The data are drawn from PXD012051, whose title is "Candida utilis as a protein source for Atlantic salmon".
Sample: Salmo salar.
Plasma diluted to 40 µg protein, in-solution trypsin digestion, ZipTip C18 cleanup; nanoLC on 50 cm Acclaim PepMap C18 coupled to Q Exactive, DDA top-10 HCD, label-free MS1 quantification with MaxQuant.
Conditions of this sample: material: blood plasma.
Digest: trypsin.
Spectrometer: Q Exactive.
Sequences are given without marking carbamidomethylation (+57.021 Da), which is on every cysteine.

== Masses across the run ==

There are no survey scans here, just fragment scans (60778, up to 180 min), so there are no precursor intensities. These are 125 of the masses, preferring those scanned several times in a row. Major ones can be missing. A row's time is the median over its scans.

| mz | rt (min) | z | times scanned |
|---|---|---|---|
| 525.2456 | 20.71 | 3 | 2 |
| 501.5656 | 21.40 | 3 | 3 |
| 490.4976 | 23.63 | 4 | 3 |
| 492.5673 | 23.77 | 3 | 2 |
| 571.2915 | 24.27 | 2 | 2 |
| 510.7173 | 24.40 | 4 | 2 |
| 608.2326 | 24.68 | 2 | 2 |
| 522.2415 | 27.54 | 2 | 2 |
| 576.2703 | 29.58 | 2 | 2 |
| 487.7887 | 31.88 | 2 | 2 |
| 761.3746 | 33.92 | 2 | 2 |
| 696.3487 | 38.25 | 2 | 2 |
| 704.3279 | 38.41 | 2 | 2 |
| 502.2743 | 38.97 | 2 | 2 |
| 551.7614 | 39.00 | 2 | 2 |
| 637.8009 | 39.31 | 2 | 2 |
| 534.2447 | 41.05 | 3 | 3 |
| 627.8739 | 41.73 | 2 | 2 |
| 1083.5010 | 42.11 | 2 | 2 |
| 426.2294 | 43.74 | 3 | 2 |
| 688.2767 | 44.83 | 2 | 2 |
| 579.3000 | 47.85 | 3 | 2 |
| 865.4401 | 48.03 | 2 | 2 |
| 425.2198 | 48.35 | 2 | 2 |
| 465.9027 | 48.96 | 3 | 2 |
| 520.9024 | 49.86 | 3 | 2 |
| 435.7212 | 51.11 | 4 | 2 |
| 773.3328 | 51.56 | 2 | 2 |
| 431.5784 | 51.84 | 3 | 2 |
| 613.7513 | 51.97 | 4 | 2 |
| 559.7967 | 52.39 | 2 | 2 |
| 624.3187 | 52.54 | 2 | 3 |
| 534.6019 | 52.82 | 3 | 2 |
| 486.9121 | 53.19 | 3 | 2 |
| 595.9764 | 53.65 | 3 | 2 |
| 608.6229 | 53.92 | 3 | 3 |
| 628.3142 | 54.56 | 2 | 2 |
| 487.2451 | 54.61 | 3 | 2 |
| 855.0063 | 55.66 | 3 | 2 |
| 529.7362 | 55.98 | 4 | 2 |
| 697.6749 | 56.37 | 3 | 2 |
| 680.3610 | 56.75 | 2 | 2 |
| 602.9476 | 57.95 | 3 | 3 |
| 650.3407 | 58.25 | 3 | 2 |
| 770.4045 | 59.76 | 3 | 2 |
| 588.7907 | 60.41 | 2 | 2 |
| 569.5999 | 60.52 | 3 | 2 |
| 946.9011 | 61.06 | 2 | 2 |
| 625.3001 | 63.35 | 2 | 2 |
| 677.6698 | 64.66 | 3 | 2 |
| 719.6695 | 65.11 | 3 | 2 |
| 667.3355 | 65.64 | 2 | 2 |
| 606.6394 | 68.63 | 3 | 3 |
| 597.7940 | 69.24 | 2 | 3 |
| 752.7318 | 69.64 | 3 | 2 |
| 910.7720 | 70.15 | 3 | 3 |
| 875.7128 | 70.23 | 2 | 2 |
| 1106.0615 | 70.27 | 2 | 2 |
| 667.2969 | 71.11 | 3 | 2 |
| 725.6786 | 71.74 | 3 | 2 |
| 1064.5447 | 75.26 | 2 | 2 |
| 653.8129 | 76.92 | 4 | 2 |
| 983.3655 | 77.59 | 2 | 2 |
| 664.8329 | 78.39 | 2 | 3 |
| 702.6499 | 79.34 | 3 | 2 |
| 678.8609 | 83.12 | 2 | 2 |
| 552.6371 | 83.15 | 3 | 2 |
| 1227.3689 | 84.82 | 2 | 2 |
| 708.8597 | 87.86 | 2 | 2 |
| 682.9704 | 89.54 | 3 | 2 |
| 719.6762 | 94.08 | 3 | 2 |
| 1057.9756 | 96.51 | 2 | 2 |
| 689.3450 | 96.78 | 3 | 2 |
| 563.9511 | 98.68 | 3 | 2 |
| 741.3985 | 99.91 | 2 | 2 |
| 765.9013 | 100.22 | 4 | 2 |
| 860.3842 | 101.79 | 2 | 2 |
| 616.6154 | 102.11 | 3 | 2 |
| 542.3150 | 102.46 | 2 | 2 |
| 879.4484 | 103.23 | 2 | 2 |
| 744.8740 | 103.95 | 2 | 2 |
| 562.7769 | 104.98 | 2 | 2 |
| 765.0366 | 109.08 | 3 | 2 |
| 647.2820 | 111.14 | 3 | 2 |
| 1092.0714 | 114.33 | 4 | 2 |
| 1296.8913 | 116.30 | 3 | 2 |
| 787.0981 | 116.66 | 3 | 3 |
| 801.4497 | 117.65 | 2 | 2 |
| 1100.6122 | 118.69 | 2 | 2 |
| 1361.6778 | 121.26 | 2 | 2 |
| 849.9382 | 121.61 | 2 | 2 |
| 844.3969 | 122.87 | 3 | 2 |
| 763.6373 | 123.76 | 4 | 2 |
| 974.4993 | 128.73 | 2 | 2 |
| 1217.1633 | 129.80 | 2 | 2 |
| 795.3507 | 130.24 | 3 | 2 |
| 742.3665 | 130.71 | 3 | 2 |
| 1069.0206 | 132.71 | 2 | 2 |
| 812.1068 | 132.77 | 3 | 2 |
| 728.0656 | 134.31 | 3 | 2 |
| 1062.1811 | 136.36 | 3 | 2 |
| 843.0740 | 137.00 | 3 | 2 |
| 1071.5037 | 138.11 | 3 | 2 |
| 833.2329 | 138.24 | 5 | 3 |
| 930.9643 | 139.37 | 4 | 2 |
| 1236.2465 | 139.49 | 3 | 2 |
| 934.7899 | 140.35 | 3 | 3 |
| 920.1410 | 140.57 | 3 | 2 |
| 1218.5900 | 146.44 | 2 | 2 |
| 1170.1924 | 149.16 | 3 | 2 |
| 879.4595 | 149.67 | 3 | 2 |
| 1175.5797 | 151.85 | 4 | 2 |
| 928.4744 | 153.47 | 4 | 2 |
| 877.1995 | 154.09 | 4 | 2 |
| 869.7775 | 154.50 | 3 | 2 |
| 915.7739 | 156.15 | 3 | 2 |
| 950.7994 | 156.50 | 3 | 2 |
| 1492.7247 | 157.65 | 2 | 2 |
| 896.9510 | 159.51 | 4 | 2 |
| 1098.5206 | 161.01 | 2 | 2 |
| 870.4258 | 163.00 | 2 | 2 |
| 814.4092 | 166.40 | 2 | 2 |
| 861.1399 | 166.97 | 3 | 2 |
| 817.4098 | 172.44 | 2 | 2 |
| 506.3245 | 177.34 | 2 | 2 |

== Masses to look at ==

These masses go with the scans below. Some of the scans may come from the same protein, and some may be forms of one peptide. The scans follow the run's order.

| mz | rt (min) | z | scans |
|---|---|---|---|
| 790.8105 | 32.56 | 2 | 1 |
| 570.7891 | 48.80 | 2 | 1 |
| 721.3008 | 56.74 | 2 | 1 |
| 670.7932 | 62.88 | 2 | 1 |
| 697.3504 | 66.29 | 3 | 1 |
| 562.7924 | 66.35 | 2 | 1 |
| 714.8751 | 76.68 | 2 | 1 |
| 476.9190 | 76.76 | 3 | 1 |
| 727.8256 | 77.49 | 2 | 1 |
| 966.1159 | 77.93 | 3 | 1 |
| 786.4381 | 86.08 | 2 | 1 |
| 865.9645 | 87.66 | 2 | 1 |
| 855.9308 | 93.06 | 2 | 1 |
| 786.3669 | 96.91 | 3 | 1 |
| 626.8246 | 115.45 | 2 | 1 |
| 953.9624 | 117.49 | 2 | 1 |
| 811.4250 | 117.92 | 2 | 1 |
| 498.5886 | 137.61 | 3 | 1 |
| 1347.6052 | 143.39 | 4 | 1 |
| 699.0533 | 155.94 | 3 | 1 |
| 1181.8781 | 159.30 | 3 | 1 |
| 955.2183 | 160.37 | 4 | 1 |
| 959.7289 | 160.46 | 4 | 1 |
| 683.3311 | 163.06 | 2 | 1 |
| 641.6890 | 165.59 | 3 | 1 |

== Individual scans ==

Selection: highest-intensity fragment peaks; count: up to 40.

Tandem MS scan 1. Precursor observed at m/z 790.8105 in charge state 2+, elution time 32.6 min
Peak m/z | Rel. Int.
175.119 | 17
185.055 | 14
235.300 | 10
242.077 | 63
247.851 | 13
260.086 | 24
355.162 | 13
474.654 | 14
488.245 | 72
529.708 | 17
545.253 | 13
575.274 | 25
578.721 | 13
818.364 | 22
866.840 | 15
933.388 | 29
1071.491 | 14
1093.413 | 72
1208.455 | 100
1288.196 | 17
Peptide candidates:
1. DSGLDCDENSPESR - 99%
Peak assignments: 175.12 y1; 488.25 y4; 575.27 y5; 818.36 y7; 933.39 y8; 1093.41 y9; 1208.46 y10; 260.09 b3; 185.06 b2-H2O; 242.08 b3-H2O; 355.16 b4-H2O

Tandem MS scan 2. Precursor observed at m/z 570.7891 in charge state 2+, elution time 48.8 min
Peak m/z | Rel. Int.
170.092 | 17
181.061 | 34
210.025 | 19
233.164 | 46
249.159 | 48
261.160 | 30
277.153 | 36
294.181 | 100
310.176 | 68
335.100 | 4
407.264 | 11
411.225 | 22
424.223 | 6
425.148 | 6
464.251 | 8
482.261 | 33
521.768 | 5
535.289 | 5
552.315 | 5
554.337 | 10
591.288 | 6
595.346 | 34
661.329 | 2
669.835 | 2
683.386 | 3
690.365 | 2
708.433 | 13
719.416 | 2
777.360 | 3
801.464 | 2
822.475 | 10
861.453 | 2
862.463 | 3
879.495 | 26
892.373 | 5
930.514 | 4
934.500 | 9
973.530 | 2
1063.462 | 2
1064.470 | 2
Peptide candidates:
1. NM[Oxidation]GNILATYK - 99%
Peak assignments: 310.18 y2; 411.23 y3; 482.26 y4; 595.35 y5; 708.43 y6; 822.48 y7; 879.50 y8; 464.25 y4-H2O; 862.46 y8-NH3

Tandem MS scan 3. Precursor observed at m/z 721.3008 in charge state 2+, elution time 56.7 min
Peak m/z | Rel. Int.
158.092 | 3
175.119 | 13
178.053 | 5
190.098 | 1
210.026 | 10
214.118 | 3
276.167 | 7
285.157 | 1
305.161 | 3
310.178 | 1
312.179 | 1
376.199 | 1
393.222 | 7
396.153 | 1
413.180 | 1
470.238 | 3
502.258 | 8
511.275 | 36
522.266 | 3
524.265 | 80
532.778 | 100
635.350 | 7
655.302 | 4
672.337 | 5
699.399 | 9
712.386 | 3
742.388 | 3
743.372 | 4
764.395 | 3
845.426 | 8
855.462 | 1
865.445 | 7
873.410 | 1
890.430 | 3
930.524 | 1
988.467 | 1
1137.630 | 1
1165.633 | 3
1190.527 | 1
Peptide candidates: no peptide assigned

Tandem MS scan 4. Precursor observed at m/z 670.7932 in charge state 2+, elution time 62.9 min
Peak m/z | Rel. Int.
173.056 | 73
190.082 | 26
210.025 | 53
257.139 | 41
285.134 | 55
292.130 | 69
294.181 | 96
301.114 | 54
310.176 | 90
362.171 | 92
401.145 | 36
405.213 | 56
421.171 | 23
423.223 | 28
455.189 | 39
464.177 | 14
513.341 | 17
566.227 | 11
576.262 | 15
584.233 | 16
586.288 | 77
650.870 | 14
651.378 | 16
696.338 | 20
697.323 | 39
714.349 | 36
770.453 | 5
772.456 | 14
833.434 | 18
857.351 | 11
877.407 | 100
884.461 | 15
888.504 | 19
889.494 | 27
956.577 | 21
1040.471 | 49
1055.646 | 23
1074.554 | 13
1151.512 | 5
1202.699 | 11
Peptide candidates:
1. GDQYYQYEFK - 99%
Peak assignments: 294.18 y2; 423.22 y3; 586.29 y4; 714.35 y5; 877.41 y6; 1040.47 y7; 173.06 b2; 301.11 b3; 464.18 b4; 405.21 y3-H2O; 696.34 y5-H2O; 697.32 y5-NH3; 1151.51 y8-NH3; 292.13 internal QY; 421.17 internal QYE; 455.19 internal QYY; 584.23 internal YQYE
Probable second peptide in the scan: HFVALSTAGPLVK (2+), giving 285.13 b2; 513.34 y5; 772.46 y8; 884.46 b9; 956.58 y10; 1055.65 y11

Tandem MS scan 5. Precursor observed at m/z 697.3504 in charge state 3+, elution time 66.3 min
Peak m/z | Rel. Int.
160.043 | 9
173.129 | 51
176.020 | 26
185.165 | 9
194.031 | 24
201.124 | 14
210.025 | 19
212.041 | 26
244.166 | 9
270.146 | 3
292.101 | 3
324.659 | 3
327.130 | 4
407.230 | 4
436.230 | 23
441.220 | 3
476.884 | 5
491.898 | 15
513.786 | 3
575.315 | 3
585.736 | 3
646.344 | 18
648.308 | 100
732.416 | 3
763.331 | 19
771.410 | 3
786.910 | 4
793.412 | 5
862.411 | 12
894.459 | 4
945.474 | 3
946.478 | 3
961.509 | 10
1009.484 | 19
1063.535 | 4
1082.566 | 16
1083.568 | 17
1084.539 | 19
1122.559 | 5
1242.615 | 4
Peptide candidates:
1. SLSETHANKLFVDPDNFR - 90%
Peak assignments: 436.23 y3; 648.31 y5; 324.66 y5 2+; 763.33 y6; 862.41 y7; 1009.48 y8; 1122.56 y9; 786.91 y13 2+; 945.47 y16 2+; 201.12 b2; 270.15 b3-H2O; 1063.54 b10-H2O; 173.13 a2; 327.13 internal PDN

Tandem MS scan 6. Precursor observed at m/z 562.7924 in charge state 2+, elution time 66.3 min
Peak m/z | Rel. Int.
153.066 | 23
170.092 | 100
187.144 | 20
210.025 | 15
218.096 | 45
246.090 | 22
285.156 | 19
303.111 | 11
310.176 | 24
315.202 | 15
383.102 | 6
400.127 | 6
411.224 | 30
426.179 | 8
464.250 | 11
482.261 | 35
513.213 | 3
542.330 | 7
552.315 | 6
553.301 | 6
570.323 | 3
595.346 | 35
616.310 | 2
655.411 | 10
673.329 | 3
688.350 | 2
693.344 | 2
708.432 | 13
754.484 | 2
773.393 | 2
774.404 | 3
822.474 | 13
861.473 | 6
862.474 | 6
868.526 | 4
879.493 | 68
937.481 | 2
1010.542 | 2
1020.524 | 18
Against scan 2, the neutral mass is about 15.99 Da lighter. Recurring here: scan 2's y2, y3, y4, y5, y6, y7 and y8.
Peptide candidates:
1. NMGNILATYK - 99%
Peak assignments: 310.18 y2; 411.22 y3; 482.26 y4; 595.35 y5; 708.43 y6; 822.47 y7; 879.49 y8; 1010.54 y9; 246.09 b2; 303.11 b3; 464.25 y4-H2O; 861.47 y8-H2O; 862.47 y8-NH3; 400.13 b4-NH3; 513.21 b5-NH3; 218.10 a2; 285.16 internal GNI

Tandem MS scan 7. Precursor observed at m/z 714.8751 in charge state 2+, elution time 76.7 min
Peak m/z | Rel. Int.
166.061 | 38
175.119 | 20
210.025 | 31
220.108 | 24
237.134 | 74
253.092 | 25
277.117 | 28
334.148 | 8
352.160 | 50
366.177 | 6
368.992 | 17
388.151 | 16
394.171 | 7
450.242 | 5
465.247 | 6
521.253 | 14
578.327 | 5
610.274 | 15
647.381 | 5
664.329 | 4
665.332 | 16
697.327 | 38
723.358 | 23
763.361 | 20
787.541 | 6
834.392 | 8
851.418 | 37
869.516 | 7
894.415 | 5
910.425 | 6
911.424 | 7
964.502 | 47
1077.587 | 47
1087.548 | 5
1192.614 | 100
Peptide candidates:
1. VHDLLQLCFQR - 99%
Peak assignments: 175.12 y1; 450.24 y3; 610.27 y4; 723.36 y5; 851.42 y6; 964.50 y7; 1077.59 y8; 1192.61 y9; 237.13 b2; 352.16 b3; 465.25 b4; 578.33 b5; 834.39 y6-NH3; 334.15 b3-H2O; 253.09 internal HD; 366.18 internal HDL

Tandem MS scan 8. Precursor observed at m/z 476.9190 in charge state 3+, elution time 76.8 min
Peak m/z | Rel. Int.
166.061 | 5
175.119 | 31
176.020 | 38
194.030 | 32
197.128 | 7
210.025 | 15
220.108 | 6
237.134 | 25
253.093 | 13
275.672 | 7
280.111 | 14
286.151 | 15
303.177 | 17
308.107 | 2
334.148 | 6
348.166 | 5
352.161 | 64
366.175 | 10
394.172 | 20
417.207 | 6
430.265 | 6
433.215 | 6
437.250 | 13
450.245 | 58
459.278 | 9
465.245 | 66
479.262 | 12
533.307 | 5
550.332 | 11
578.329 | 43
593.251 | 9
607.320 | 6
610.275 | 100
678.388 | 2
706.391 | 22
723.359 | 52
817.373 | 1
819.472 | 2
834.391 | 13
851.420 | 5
The same neutral mass as scan 7, at another charge and at about the same time. The peaks in common include that scan's b3, b4, b5, y1, y3, y4, y5 and y6.
Peptide candidates:
1. VHDLLQLCFQR - 99%
Peak assignments: 175.12 y1; 303.18 y2; 450.25 y3; 610.28 y4; 723.36 y5; 851.42 y6; 237.13 b2; 352.16 b3; 465.25 b4; 578.33 b5; 706.39 b6; 819.47 b7; 286.15 y2-NH3; 433.22 y3-NH3; 593.25 y4-NH3; 834.39 y6-NH3; 334.15 b3-H2O; 437.25 a4; 550.33 a5; 678.39 a6; 253.09 internal HD; 280.11 internal CF-CO; 308.11 internal CF; 366.18 internal HDL; 479.26 internal HDLL

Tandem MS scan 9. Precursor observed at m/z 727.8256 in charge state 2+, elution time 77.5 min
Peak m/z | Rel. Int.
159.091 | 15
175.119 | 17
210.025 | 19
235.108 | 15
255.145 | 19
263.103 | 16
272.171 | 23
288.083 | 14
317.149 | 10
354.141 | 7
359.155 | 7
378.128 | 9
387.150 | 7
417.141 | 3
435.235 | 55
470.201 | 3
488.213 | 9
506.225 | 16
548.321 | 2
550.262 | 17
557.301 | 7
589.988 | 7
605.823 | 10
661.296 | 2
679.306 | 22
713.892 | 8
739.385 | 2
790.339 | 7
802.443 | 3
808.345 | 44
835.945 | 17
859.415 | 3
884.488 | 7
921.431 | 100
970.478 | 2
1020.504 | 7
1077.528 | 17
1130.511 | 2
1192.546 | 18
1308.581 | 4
Peptide candidates:
1. FDDGVLEEDYPR - 99%
Peak assignments: 175.12 y1; 272.17 y2; 435.24 y3; 550.26 y4; 679.31 y5; 808.35 y6; 921.43 y7; 1020.50 y8; 1077.53 y9; 1192.55 y10; 263.10 b2; 378.13 b3; 255.15 y2-NH3; 661.30 y5-H2O; 790.34 y6-H2O; 417.14 b4-H2O; 235.11 a2; 288.08 internal DDG; 387.15 internal DDGV

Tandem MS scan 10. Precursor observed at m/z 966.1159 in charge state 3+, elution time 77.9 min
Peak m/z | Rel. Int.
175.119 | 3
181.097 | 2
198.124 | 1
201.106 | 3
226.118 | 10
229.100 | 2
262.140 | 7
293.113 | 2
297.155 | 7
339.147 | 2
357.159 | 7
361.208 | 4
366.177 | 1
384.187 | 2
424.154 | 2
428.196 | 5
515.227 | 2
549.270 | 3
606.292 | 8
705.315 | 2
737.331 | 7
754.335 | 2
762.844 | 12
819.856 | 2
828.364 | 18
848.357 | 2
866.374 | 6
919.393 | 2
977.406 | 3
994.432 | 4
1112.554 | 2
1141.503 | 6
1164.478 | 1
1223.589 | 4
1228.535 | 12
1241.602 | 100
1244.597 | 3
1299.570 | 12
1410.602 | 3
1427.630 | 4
Peptide candidates:
1. SSRLQSYSDTDRQMAGPSHGQ[Deamidated]GGMALR picked at isotope +2 - 25%
2. SSRLQSYSDTDRQMAGPSHGQGGMALR picked at isotope +3 - 20%
3. WMDTRQVVM[Oxidation]CSSIHKSYSGDHISR - 10%
Peak assignments, taking the likeliest candidate: 175.12 y1; 762.84 b13 2+; 828.36 b14 2+; 754.34 b13-NH3 2+; 819.86 b14-NH3 2+

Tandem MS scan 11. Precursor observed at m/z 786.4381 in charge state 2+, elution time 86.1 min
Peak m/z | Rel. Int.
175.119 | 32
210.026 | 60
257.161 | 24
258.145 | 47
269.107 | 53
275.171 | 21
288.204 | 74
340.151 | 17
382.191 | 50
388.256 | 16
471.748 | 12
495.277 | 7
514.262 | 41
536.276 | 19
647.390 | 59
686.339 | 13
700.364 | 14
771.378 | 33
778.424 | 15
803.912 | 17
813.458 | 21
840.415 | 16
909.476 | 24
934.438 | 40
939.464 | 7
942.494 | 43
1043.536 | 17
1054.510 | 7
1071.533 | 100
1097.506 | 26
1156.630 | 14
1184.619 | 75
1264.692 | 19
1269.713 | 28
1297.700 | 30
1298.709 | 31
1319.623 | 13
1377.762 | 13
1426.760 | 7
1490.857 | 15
Peptide candidates:
1. RLEDVSLEELIQK - 99%
Peak assignments: 275.17 y2; 388.26 y3; 514.26 b4; 700.36 b6; 942.49 b8; 471.75 b8 2+; 1071.53 b9; 536.28 b9 2+; 1184.62 b10; 1297.70 b11; 257.16 y2-H2O; 258.15 y2-NH3; 1054.51 b9-NH3; 1043.54 a9; 1156.63 a10; 1269.71 a11; 1298.71 b11 iso1

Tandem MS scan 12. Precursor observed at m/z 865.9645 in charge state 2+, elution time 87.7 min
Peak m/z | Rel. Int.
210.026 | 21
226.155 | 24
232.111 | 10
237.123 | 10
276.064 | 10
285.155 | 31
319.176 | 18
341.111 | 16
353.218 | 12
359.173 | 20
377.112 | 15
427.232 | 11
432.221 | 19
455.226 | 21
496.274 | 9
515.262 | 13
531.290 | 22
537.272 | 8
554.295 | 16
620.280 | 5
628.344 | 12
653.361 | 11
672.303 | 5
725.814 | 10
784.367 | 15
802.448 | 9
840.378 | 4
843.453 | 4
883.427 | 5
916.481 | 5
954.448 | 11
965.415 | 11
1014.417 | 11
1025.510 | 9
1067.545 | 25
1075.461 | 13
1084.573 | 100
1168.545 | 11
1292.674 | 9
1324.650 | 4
Peptide candidates:
1. GVQFTIPGSNVVVNGNK picked at isotope +1 - 90%
Peak assignments: 531.29 y5; 843.45 y8; 1084.57 y11; 285.16 b3; 432.22 b4; 1067.55 y11-NH3; 515.26 b5-H2O; 628.34 b6-H2O; 455.23 internal PGSNV; 554.30 internal PGSNVV

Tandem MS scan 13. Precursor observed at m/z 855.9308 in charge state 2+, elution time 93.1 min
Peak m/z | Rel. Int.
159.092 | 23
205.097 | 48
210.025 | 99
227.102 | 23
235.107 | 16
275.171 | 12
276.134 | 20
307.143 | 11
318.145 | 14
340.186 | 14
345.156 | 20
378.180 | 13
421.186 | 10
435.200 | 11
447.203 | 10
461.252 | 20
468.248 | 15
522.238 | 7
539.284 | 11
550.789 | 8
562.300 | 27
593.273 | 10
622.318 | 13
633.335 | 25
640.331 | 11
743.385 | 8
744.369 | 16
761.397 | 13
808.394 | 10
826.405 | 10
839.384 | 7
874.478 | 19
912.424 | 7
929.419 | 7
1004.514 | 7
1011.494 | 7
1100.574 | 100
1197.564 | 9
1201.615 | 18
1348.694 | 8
Peptide candidates:
1. FGASFTPEIQATWQK - 99%
Peak assignments: 275.17 y2; 461.25 y3; 562.30 y4; 633.34 y5; 761.40 y6; 874.48 y7; 1100.57 y9; 550.79 y9 2+; 1201.62 y10; 1348.69 y11; 205.10 b2; 276.13 b3; 743.39 y6-H2O; 744.37 y6-NH3; 345.16 b4-H2O; 593.27 b6-H2O; 227.10 internal PE; 235.11 internal SF; 340.19 internal PEI; 468.25 internal PEIQ; 539.28 internal PEIQA; 640.33 internal PEIQAT; 159.09 W immonium

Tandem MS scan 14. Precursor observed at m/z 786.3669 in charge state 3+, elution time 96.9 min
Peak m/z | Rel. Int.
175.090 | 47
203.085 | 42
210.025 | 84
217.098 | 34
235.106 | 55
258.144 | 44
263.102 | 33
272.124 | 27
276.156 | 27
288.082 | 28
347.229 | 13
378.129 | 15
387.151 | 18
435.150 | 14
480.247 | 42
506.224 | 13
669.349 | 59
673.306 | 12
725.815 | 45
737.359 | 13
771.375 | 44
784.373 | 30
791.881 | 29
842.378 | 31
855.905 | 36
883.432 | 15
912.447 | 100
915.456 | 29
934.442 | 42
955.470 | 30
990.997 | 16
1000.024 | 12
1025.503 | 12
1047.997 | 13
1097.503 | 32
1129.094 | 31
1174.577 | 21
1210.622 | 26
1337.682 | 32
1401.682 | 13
Against scan 9, this peptide measures about 902.44 Da heavier. The peaks in common include that scan's b2 and b3. Moved by the same mass: that scan's y3 to 1337.68 (y11 here).
Peptide candidates:
1. FDDGVLEEDYPRDINVGFEK - 90%
Peak assignments: 276.16 y2; 480.25 y4; 1337.68 y11; 669.35 y11 2+; 855.91 y14 2+; 912.45 y15 2+; 1048.00 y18 2+; 263.10 b2; 378.13 b3; 435.15 b4; 258.14 y2-H2O; 1097.50 b19-NH3 2+; 235.11 a2; 272.12 internal DGV; 288.08 internal DDG; 387.15 internal DDGV

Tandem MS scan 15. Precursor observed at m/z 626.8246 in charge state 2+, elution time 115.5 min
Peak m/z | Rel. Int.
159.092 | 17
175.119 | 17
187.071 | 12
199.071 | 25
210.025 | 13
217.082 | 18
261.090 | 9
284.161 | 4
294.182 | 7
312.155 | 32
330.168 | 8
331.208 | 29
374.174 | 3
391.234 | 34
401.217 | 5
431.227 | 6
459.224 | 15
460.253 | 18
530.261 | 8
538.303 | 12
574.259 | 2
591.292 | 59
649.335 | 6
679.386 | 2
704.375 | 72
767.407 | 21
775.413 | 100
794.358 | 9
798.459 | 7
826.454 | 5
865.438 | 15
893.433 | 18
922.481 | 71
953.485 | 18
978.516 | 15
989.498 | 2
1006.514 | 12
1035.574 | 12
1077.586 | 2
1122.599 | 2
Peptide candidates:
1. DAIWTQFPFK - 90%
Peak assignments: 294.18 y2; 391.23 y3; 538.30 y4; 767.41 y6; 953.49 y7; 187.07 b2; 649.34 y5-NH3; 159.09 W immonium
Probable second peptide in the scan: ESLFAIMEVGR (2+), giving 175.12 y1; 217.08 b2; 330.17 b3; 331.21 y3; 460.25 y4; 591.29 y5; 704.38 y6; 775.41 y7; 922.48 y8; 1122.60 y10

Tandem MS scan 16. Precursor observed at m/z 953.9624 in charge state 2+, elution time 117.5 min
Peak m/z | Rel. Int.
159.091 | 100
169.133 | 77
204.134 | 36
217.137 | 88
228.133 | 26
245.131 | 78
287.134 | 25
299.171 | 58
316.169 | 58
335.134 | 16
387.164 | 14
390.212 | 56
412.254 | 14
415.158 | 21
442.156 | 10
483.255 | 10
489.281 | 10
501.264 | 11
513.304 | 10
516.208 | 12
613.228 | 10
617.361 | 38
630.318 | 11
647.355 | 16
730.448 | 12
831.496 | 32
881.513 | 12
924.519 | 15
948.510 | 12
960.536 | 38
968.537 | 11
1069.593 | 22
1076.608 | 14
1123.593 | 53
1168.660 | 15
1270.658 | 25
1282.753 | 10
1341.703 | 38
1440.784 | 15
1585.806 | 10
Peptide candidates:
1. [Acetyl]-ADWTDAEKSTISAVWGK - 99%
Peak assignments: 204.13 y2; 390.21 y3; 489.28 y4; 647.36 y6; 948.51 y9; 1076.61 y10; 415.16 b3; 516.21 b4; 630.32 y6-NH3; 613.23 b5-H2O; 387.16 a3; 159.09 W immonium

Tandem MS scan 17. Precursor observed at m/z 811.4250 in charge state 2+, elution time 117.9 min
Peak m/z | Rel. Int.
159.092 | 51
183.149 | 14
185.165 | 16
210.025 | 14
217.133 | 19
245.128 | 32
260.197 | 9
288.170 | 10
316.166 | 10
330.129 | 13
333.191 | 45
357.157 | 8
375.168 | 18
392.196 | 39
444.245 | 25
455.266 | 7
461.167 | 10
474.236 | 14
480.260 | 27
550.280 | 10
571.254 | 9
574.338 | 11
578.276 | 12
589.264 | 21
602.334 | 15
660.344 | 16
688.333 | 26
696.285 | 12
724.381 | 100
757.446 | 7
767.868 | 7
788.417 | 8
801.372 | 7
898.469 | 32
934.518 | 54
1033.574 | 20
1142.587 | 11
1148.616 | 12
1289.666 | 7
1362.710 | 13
Peptide candidates:
1. KMDVDVPLPFFWK - 99%
Peak assignments: 333.19 y2; 480.26 y3; 724.38 y5; 934.52 y7; 1148.62 y9; 1362.71 y11; 375.17 b3; 474.24 b4; 589.26 b5; 688.33 b6; 898.47 b8; 1142.59 b10; 1289.67 b11; 316.17 y2-NH3; 357.16 b3-H2O; 571.25 b5-H2O; 217.13 internal PF-CO; 245.13 internal PF; 330.13 internal DVD; 392.20 internal PFF; 455.27 internal PLPF; 461.17 internal MDVD; 578.28 internal PFFW; 602.33 internal PLPFF; 788.42 internal PLPFFW; 159.09 W immonium

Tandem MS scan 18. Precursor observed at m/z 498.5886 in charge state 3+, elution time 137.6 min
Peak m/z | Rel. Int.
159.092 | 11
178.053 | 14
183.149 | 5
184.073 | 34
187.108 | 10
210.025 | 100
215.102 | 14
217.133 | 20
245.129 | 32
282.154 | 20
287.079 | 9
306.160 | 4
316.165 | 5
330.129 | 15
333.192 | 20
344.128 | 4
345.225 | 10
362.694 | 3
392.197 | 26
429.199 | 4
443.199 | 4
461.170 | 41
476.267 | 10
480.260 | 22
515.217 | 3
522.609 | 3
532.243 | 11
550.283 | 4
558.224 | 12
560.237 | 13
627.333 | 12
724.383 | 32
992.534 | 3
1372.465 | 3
Compared with scan 17, this peptide measures about 128.09 Da lighter. Shared peaks include scan 17's y2, y3 and y5. Moved by the same mass: that scan's b5 to 461.17 (b4 here), b6 to 560.24 (b5 here).
Peptide candidates:
1. MDVDVPLPFFWK - 99%
Peak assignments: 333.19 y2; 480.26 y3; 627.33 y4; 724.38 y5; 362.69 y5 2+; 461.17 b4; 560.24 b5; 316.17 y2-NH3; 532.24 a5; 330.13 internal DVD; 392.20 internal PFF; 429.20 internal DVDV; 159.09 W immonium

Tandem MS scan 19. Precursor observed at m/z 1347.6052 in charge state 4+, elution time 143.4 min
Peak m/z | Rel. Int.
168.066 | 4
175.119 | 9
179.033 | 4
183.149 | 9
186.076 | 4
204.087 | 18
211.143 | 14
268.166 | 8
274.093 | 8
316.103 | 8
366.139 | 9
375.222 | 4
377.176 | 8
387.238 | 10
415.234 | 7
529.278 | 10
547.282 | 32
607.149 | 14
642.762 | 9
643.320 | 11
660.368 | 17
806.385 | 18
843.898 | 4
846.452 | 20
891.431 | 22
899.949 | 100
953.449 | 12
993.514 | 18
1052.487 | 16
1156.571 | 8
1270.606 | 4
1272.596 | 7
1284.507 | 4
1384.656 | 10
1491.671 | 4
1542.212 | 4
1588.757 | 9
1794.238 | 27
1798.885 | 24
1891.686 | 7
Peptide candidates: unassigned

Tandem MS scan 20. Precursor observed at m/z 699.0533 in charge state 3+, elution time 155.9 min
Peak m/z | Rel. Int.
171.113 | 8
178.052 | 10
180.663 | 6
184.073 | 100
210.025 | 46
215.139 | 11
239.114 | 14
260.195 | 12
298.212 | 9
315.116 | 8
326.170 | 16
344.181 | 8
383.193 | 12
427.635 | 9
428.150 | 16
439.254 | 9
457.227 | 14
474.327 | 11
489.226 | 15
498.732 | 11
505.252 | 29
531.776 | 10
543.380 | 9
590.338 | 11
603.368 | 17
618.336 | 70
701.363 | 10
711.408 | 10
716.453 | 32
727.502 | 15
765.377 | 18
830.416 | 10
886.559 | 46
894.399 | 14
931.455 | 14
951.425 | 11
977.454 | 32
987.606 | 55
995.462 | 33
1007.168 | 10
Peptide candidates:
1. RFSNLM[Oxidation]ETITGIIETLIK - 99%
Peak assignments: 260.20 y2; 474.33 y4; 603.37 y5; 716.45 y6; 886.56 y8; 987.61 y9; 505.25 b4; 618.34 b5; 765.38 b6; 383.19 b6 2+; 894.40 b7; 995.46 b8; 830.42 b7-CH4SO; 931.46 b8-CH4SO; 977.45 b8-H2O; 489.23 b8-H2O 2+; 590.34 a5; 171.11 internal GI; 215.14 internal TI; 326.17 internal ETI-H2O; 344.18 internal ETI

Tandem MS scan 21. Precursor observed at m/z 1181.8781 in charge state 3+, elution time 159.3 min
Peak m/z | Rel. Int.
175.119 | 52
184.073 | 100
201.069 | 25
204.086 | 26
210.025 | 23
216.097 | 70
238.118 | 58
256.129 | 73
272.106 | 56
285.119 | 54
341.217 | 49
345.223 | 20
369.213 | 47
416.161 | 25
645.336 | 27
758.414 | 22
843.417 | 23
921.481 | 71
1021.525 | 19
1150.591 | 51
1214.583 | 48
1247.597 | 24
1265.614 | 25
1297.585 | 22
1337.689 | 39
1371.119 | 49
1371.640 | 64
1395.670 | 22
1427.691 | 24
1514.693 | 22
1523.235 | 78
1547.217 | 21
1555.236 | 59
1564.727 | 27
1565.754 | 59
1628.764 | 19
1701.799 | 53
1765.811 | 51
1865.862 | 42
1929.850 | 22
Peptide candidates:
1. MSAGSPSALFTAYTDIYHN[Deamidated]NWEELFNM[Oxidation]LFR picked at isotope +1 - 80%
2. MSAGSPSALFTAYTDIYHNN[Deamidated]WEELFNM[Oxidation]LFR picked at isotope +1 - 5%
Peak assignments, taking the likeliest candidate: 175.12 y1; 843.42 y6; 1214.58 y9; 1514.69 y11; 1929.85 y14; 1297.59 y20 2+; 1371.12 y21 2+; 1555.24 y25 2+; 1150.59 y9-CH4SO; 1865.86 y14-CH4SO; 201.07 b2-H2O; 272.11 b3-H2O; 416.16 b5-H2O; 216.10 internal SAG; 238.12 internal PSA-H2O; 256.13 internal PSA; 369.21 internal PSAL

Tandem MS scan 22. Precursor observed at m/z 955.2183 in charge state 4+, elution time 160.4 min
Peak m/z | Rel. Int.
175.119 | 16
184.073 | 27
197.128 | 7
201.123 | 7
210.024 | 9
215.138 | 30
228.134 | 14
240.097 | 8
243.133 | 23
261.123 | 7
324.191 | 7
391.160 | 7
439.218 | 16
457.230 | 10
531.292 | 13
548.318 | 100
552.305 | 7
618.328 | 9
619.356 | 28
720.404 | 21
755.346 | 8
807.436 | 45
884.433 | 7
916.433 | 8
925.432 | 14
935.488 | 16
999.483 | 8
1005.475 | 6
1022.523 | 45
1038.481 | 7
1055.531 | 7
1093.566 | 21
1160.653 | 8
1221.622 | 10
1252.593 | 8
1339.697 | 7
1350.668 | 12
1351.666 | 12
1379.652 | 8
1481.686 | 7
Peptide candidates:
1. ELVDIFQSHFYGGLNEFINLMEQASQSTAPYIR - 99%
Peak assignments: 175.12 y1; 548.32 y4; 619.36 y5; 720.40 y6; 807.44 y7; 935.49 y8; 1022.52 y9; 1093.57 y10; 1221.62 y11; 1350.67 y12; 1481.69 y13; 243.13 b2; 457.23 b4; 1379.65 b11; 925.43 b16 2+; 1055.53 b18 2+; 531.29 y4-NH3; 324.19 b3-H2O; 439.22 b4-H2O; 552.31 b5-H2O; 916.43 b16-H2O 2+; 215.14 a2; 1351.67 a11; 228.13 internal LN; 261.12 internal PY; 391.16 internal NEF

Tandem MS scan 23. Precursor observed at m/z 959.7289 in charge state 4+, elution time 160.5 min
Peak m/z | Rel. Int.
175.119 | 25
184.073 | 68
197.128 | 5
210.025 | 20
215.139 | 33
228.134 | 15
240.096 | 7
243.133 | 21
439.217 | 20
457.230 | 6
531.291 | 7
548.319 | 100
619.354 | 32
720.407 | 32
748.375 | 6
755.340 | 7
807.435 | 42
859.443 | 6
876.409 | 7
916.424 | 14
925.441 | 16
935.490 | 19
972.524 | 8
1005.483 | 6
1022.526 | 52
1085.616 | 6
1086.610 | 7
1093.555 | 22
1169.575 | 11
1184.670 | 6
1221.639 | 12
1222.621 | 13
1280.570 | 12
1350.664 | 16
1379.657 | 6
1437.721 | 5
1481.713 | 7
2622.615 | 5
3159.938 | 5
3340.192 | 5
Peptide candidates:
1. ELVDIFQSHFYGGLNEFINLM[Oxidation]EQASQSTAPYIR picked at isotope +2 - 60%
2. ELVDIFQSHFYGGLNEFIN[Deamidated]LM[Oxidation]EQASQSTAPYIR picked at isotope +1 - 25%
The extra dalton could be deamidation or an isotope peak.
Peak assignments, taking the likeliest candidate: 175.12 y1; 548.32 y4; 619.35 y5; 720.41 y6; 807.44 y7; 935.49 y8; 1022.53 y9; 1093.56 y10; 1350.66 y12; 243.13 b2; 457.23 b4; 1379.66 b11; 925.44 b16 2+; 531.29 y4-NH3; 439.22 b4-H2O; 916.42 b16-H2O 2+; 215.14 a2; 228.13 internal LN

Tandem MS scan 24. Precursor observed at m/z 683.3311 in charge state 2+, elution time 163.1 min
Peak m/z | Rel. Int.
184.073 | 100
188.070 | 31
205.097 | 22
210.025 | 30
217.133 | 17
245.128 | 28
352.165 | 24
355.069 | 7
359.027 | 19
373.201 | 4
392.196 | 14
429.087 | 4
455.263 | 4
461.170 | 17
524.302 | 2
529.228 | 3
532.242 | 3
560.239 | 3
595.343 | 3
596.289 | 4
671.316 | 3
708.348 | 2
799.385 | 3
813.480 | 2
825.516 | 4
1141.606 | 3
Relative to scan 18, the neutral mass is about 128.10 Da lighter. Recurring here: scan 18's b4 and b5. Shifted by that mass: that scan's y2 to 205.10 (y1 here), y3 to 352.17 (y2 here), y5 to 596.29 (y4 here).
Peptide candidates:
1. MDVDVPLPFFW - 99%
Peak assignments: 205.10 y1; 352.17 y2; 596.29 y4; 461.17 b4; 560.24 b5; 532.24 a5

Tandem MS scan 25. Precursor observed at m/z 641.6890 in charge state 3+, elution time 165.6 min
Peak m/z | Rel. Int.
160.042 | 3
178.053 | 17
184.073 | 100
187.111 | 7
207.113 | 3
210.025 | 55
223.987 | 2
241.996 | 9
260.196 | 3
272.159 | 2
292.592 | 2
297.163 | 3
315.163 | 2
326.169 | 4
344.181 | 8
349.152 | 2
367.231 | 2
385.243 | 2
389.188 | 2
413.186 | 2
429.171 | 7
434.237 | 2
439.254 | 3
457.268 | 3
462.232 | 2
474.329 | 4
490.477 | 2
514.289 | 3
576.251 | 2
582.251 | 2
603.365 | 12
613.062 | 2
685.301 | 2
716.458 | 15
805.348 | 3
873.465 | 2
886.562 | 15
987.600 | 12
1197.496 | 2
Relative to scan 20, this peptide measures about 172.09 Da lighter. The peaks in common include scan 20's y2, y4, y5, y6, y8 and y9.
Peptide candidates:
1. FSNLMETITGIIETLIK - 99%
Peak assignments: 260.20 y2; 474.33 y4; 603.37 y5; 716.46 y6; 886.56 y8; 987.60 y9; 349.15 b3; 462.23 b4; 576.25 b5-NH3; 805.35 b7-H2O; 207.11 a2; 434.24 a4; 272.16 internal ITG; 326.17 internal ETI-H2O; 344.18 internal ETI; 385.24 internal ITGI; 457.27 internal IIET

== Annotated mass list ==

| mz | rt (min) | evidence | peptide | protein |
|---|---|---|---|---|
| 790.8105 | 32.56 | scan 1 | DSGLDCDENSPESR | GDF-8 |
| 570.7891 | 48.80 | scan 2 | NM[Oxidation]GNILATYK | HBB1 (or a close relative) |
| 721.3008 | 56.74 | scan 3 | unlabelled | - |
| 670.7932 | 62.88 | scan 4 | GDQYYQYEFK | Vitronectin (A0A1S3NSE7) |
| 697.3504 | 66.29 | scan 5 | SLSETHANKLFVDPDNFR | a variant or close relative of HBB1 |
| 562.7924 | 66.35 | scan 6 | NMGNILATYK | HBB1 (or a close relative) |
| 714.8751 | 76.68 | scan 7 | VHDLLQLCFQR | apoba |
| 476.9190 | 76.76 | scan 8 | VHDLLQLCFQR | apoba |
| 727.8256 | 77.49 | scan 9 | FDDGVLEEDYPR | Vitronectin (A0A1S3NSE7) |
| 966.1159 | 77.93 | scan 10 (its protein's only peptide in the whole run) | SSRLQSYSDTDRQMAGPSHGQ[Deamidated]GGMALR picked at isotope +2 (only a guess) | Treslin isoform X1 (A0A1S3PD83), if the peptide is right (rests on one peptide) |
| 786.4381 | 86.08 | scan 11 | RLEDVSLEELIQK | apoba |
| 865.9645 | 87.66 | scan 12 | GVQFTIPGSNVVVNGNK picked at isotope +1 | apoba |
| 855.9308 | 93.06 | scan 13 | FGASFTPEIQATWQK | HBB1 (or a close relative) |
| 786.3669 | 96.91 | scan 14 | FDDGVLEEDYPRDINVGFEK | Vitronectin (A0A1S3NSE7) |
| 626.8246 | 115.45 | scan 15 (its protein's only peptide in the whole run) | DAIWTQFPFK | Target of Nesh-SH3 isoform X1 (A0ABM3DXB7) (rests on one peptide) |
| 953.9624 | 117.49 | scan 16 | [Acetyl]-ADWTDAEKSTISAVWGK | a variant or close relative of HBB1 |
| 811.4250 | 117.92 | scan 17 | KMDVDVPLPFFWK | apoba |
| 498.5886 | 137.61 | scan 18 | MDVDVPLPFFWK | apoba |
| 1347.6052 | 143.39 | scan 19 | unlabelled | - |
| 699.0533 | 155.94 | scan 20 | RFSNLM[Oxidation]ETITGIIETLIK | apoba |
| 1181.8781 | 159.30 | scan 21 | MSAGSPSALFTAYTDIYHN[Deamidated]NWEELFNM[Oxidation]LFR picked at isotope +1 (uncertain) | Vitronectin (A0A1S3NSE7) |
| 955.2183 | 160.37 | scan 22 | ELVDIFQSHFYGGLNEFINLMEQASQSTAPYIR | apoba |
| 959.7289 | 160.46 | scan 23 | ELVDIFQSHFYGGLNEFINLM[Oxidation]EQASQSTAPYIR picked at isotope +2 (uncertain) | apoba |
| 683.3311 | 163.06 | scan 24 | MDVDVPLPFFW | apoba |
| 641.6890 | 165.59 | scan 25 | FSNLMETITGIIETLIK | apoba |

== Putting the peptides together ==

- Scans 2, 5, 6, 13 and 16: 4 peptides of Hemoglobin subunit beta-1 (HBB1, C0H824) or of its close relatives.
- Scans 4, 9, 14 and 21: 4 peptides of Vitronectin (LOC106581031, A0A1S3NSE7). These scans cover residues 315-334, 361-370 and 381-410 of its 680 residues.
- Scans 7, 8, 11, 12, 17, 18, 20, 22, 23, 24 and 25: 9 peptides of Apolipoprotein B-100 (apoba, A0A1S3SQ44). These scans cover residues 4170-4204, 4226-4249, 4309-4341 and 4346-4358 of its 4369 residues.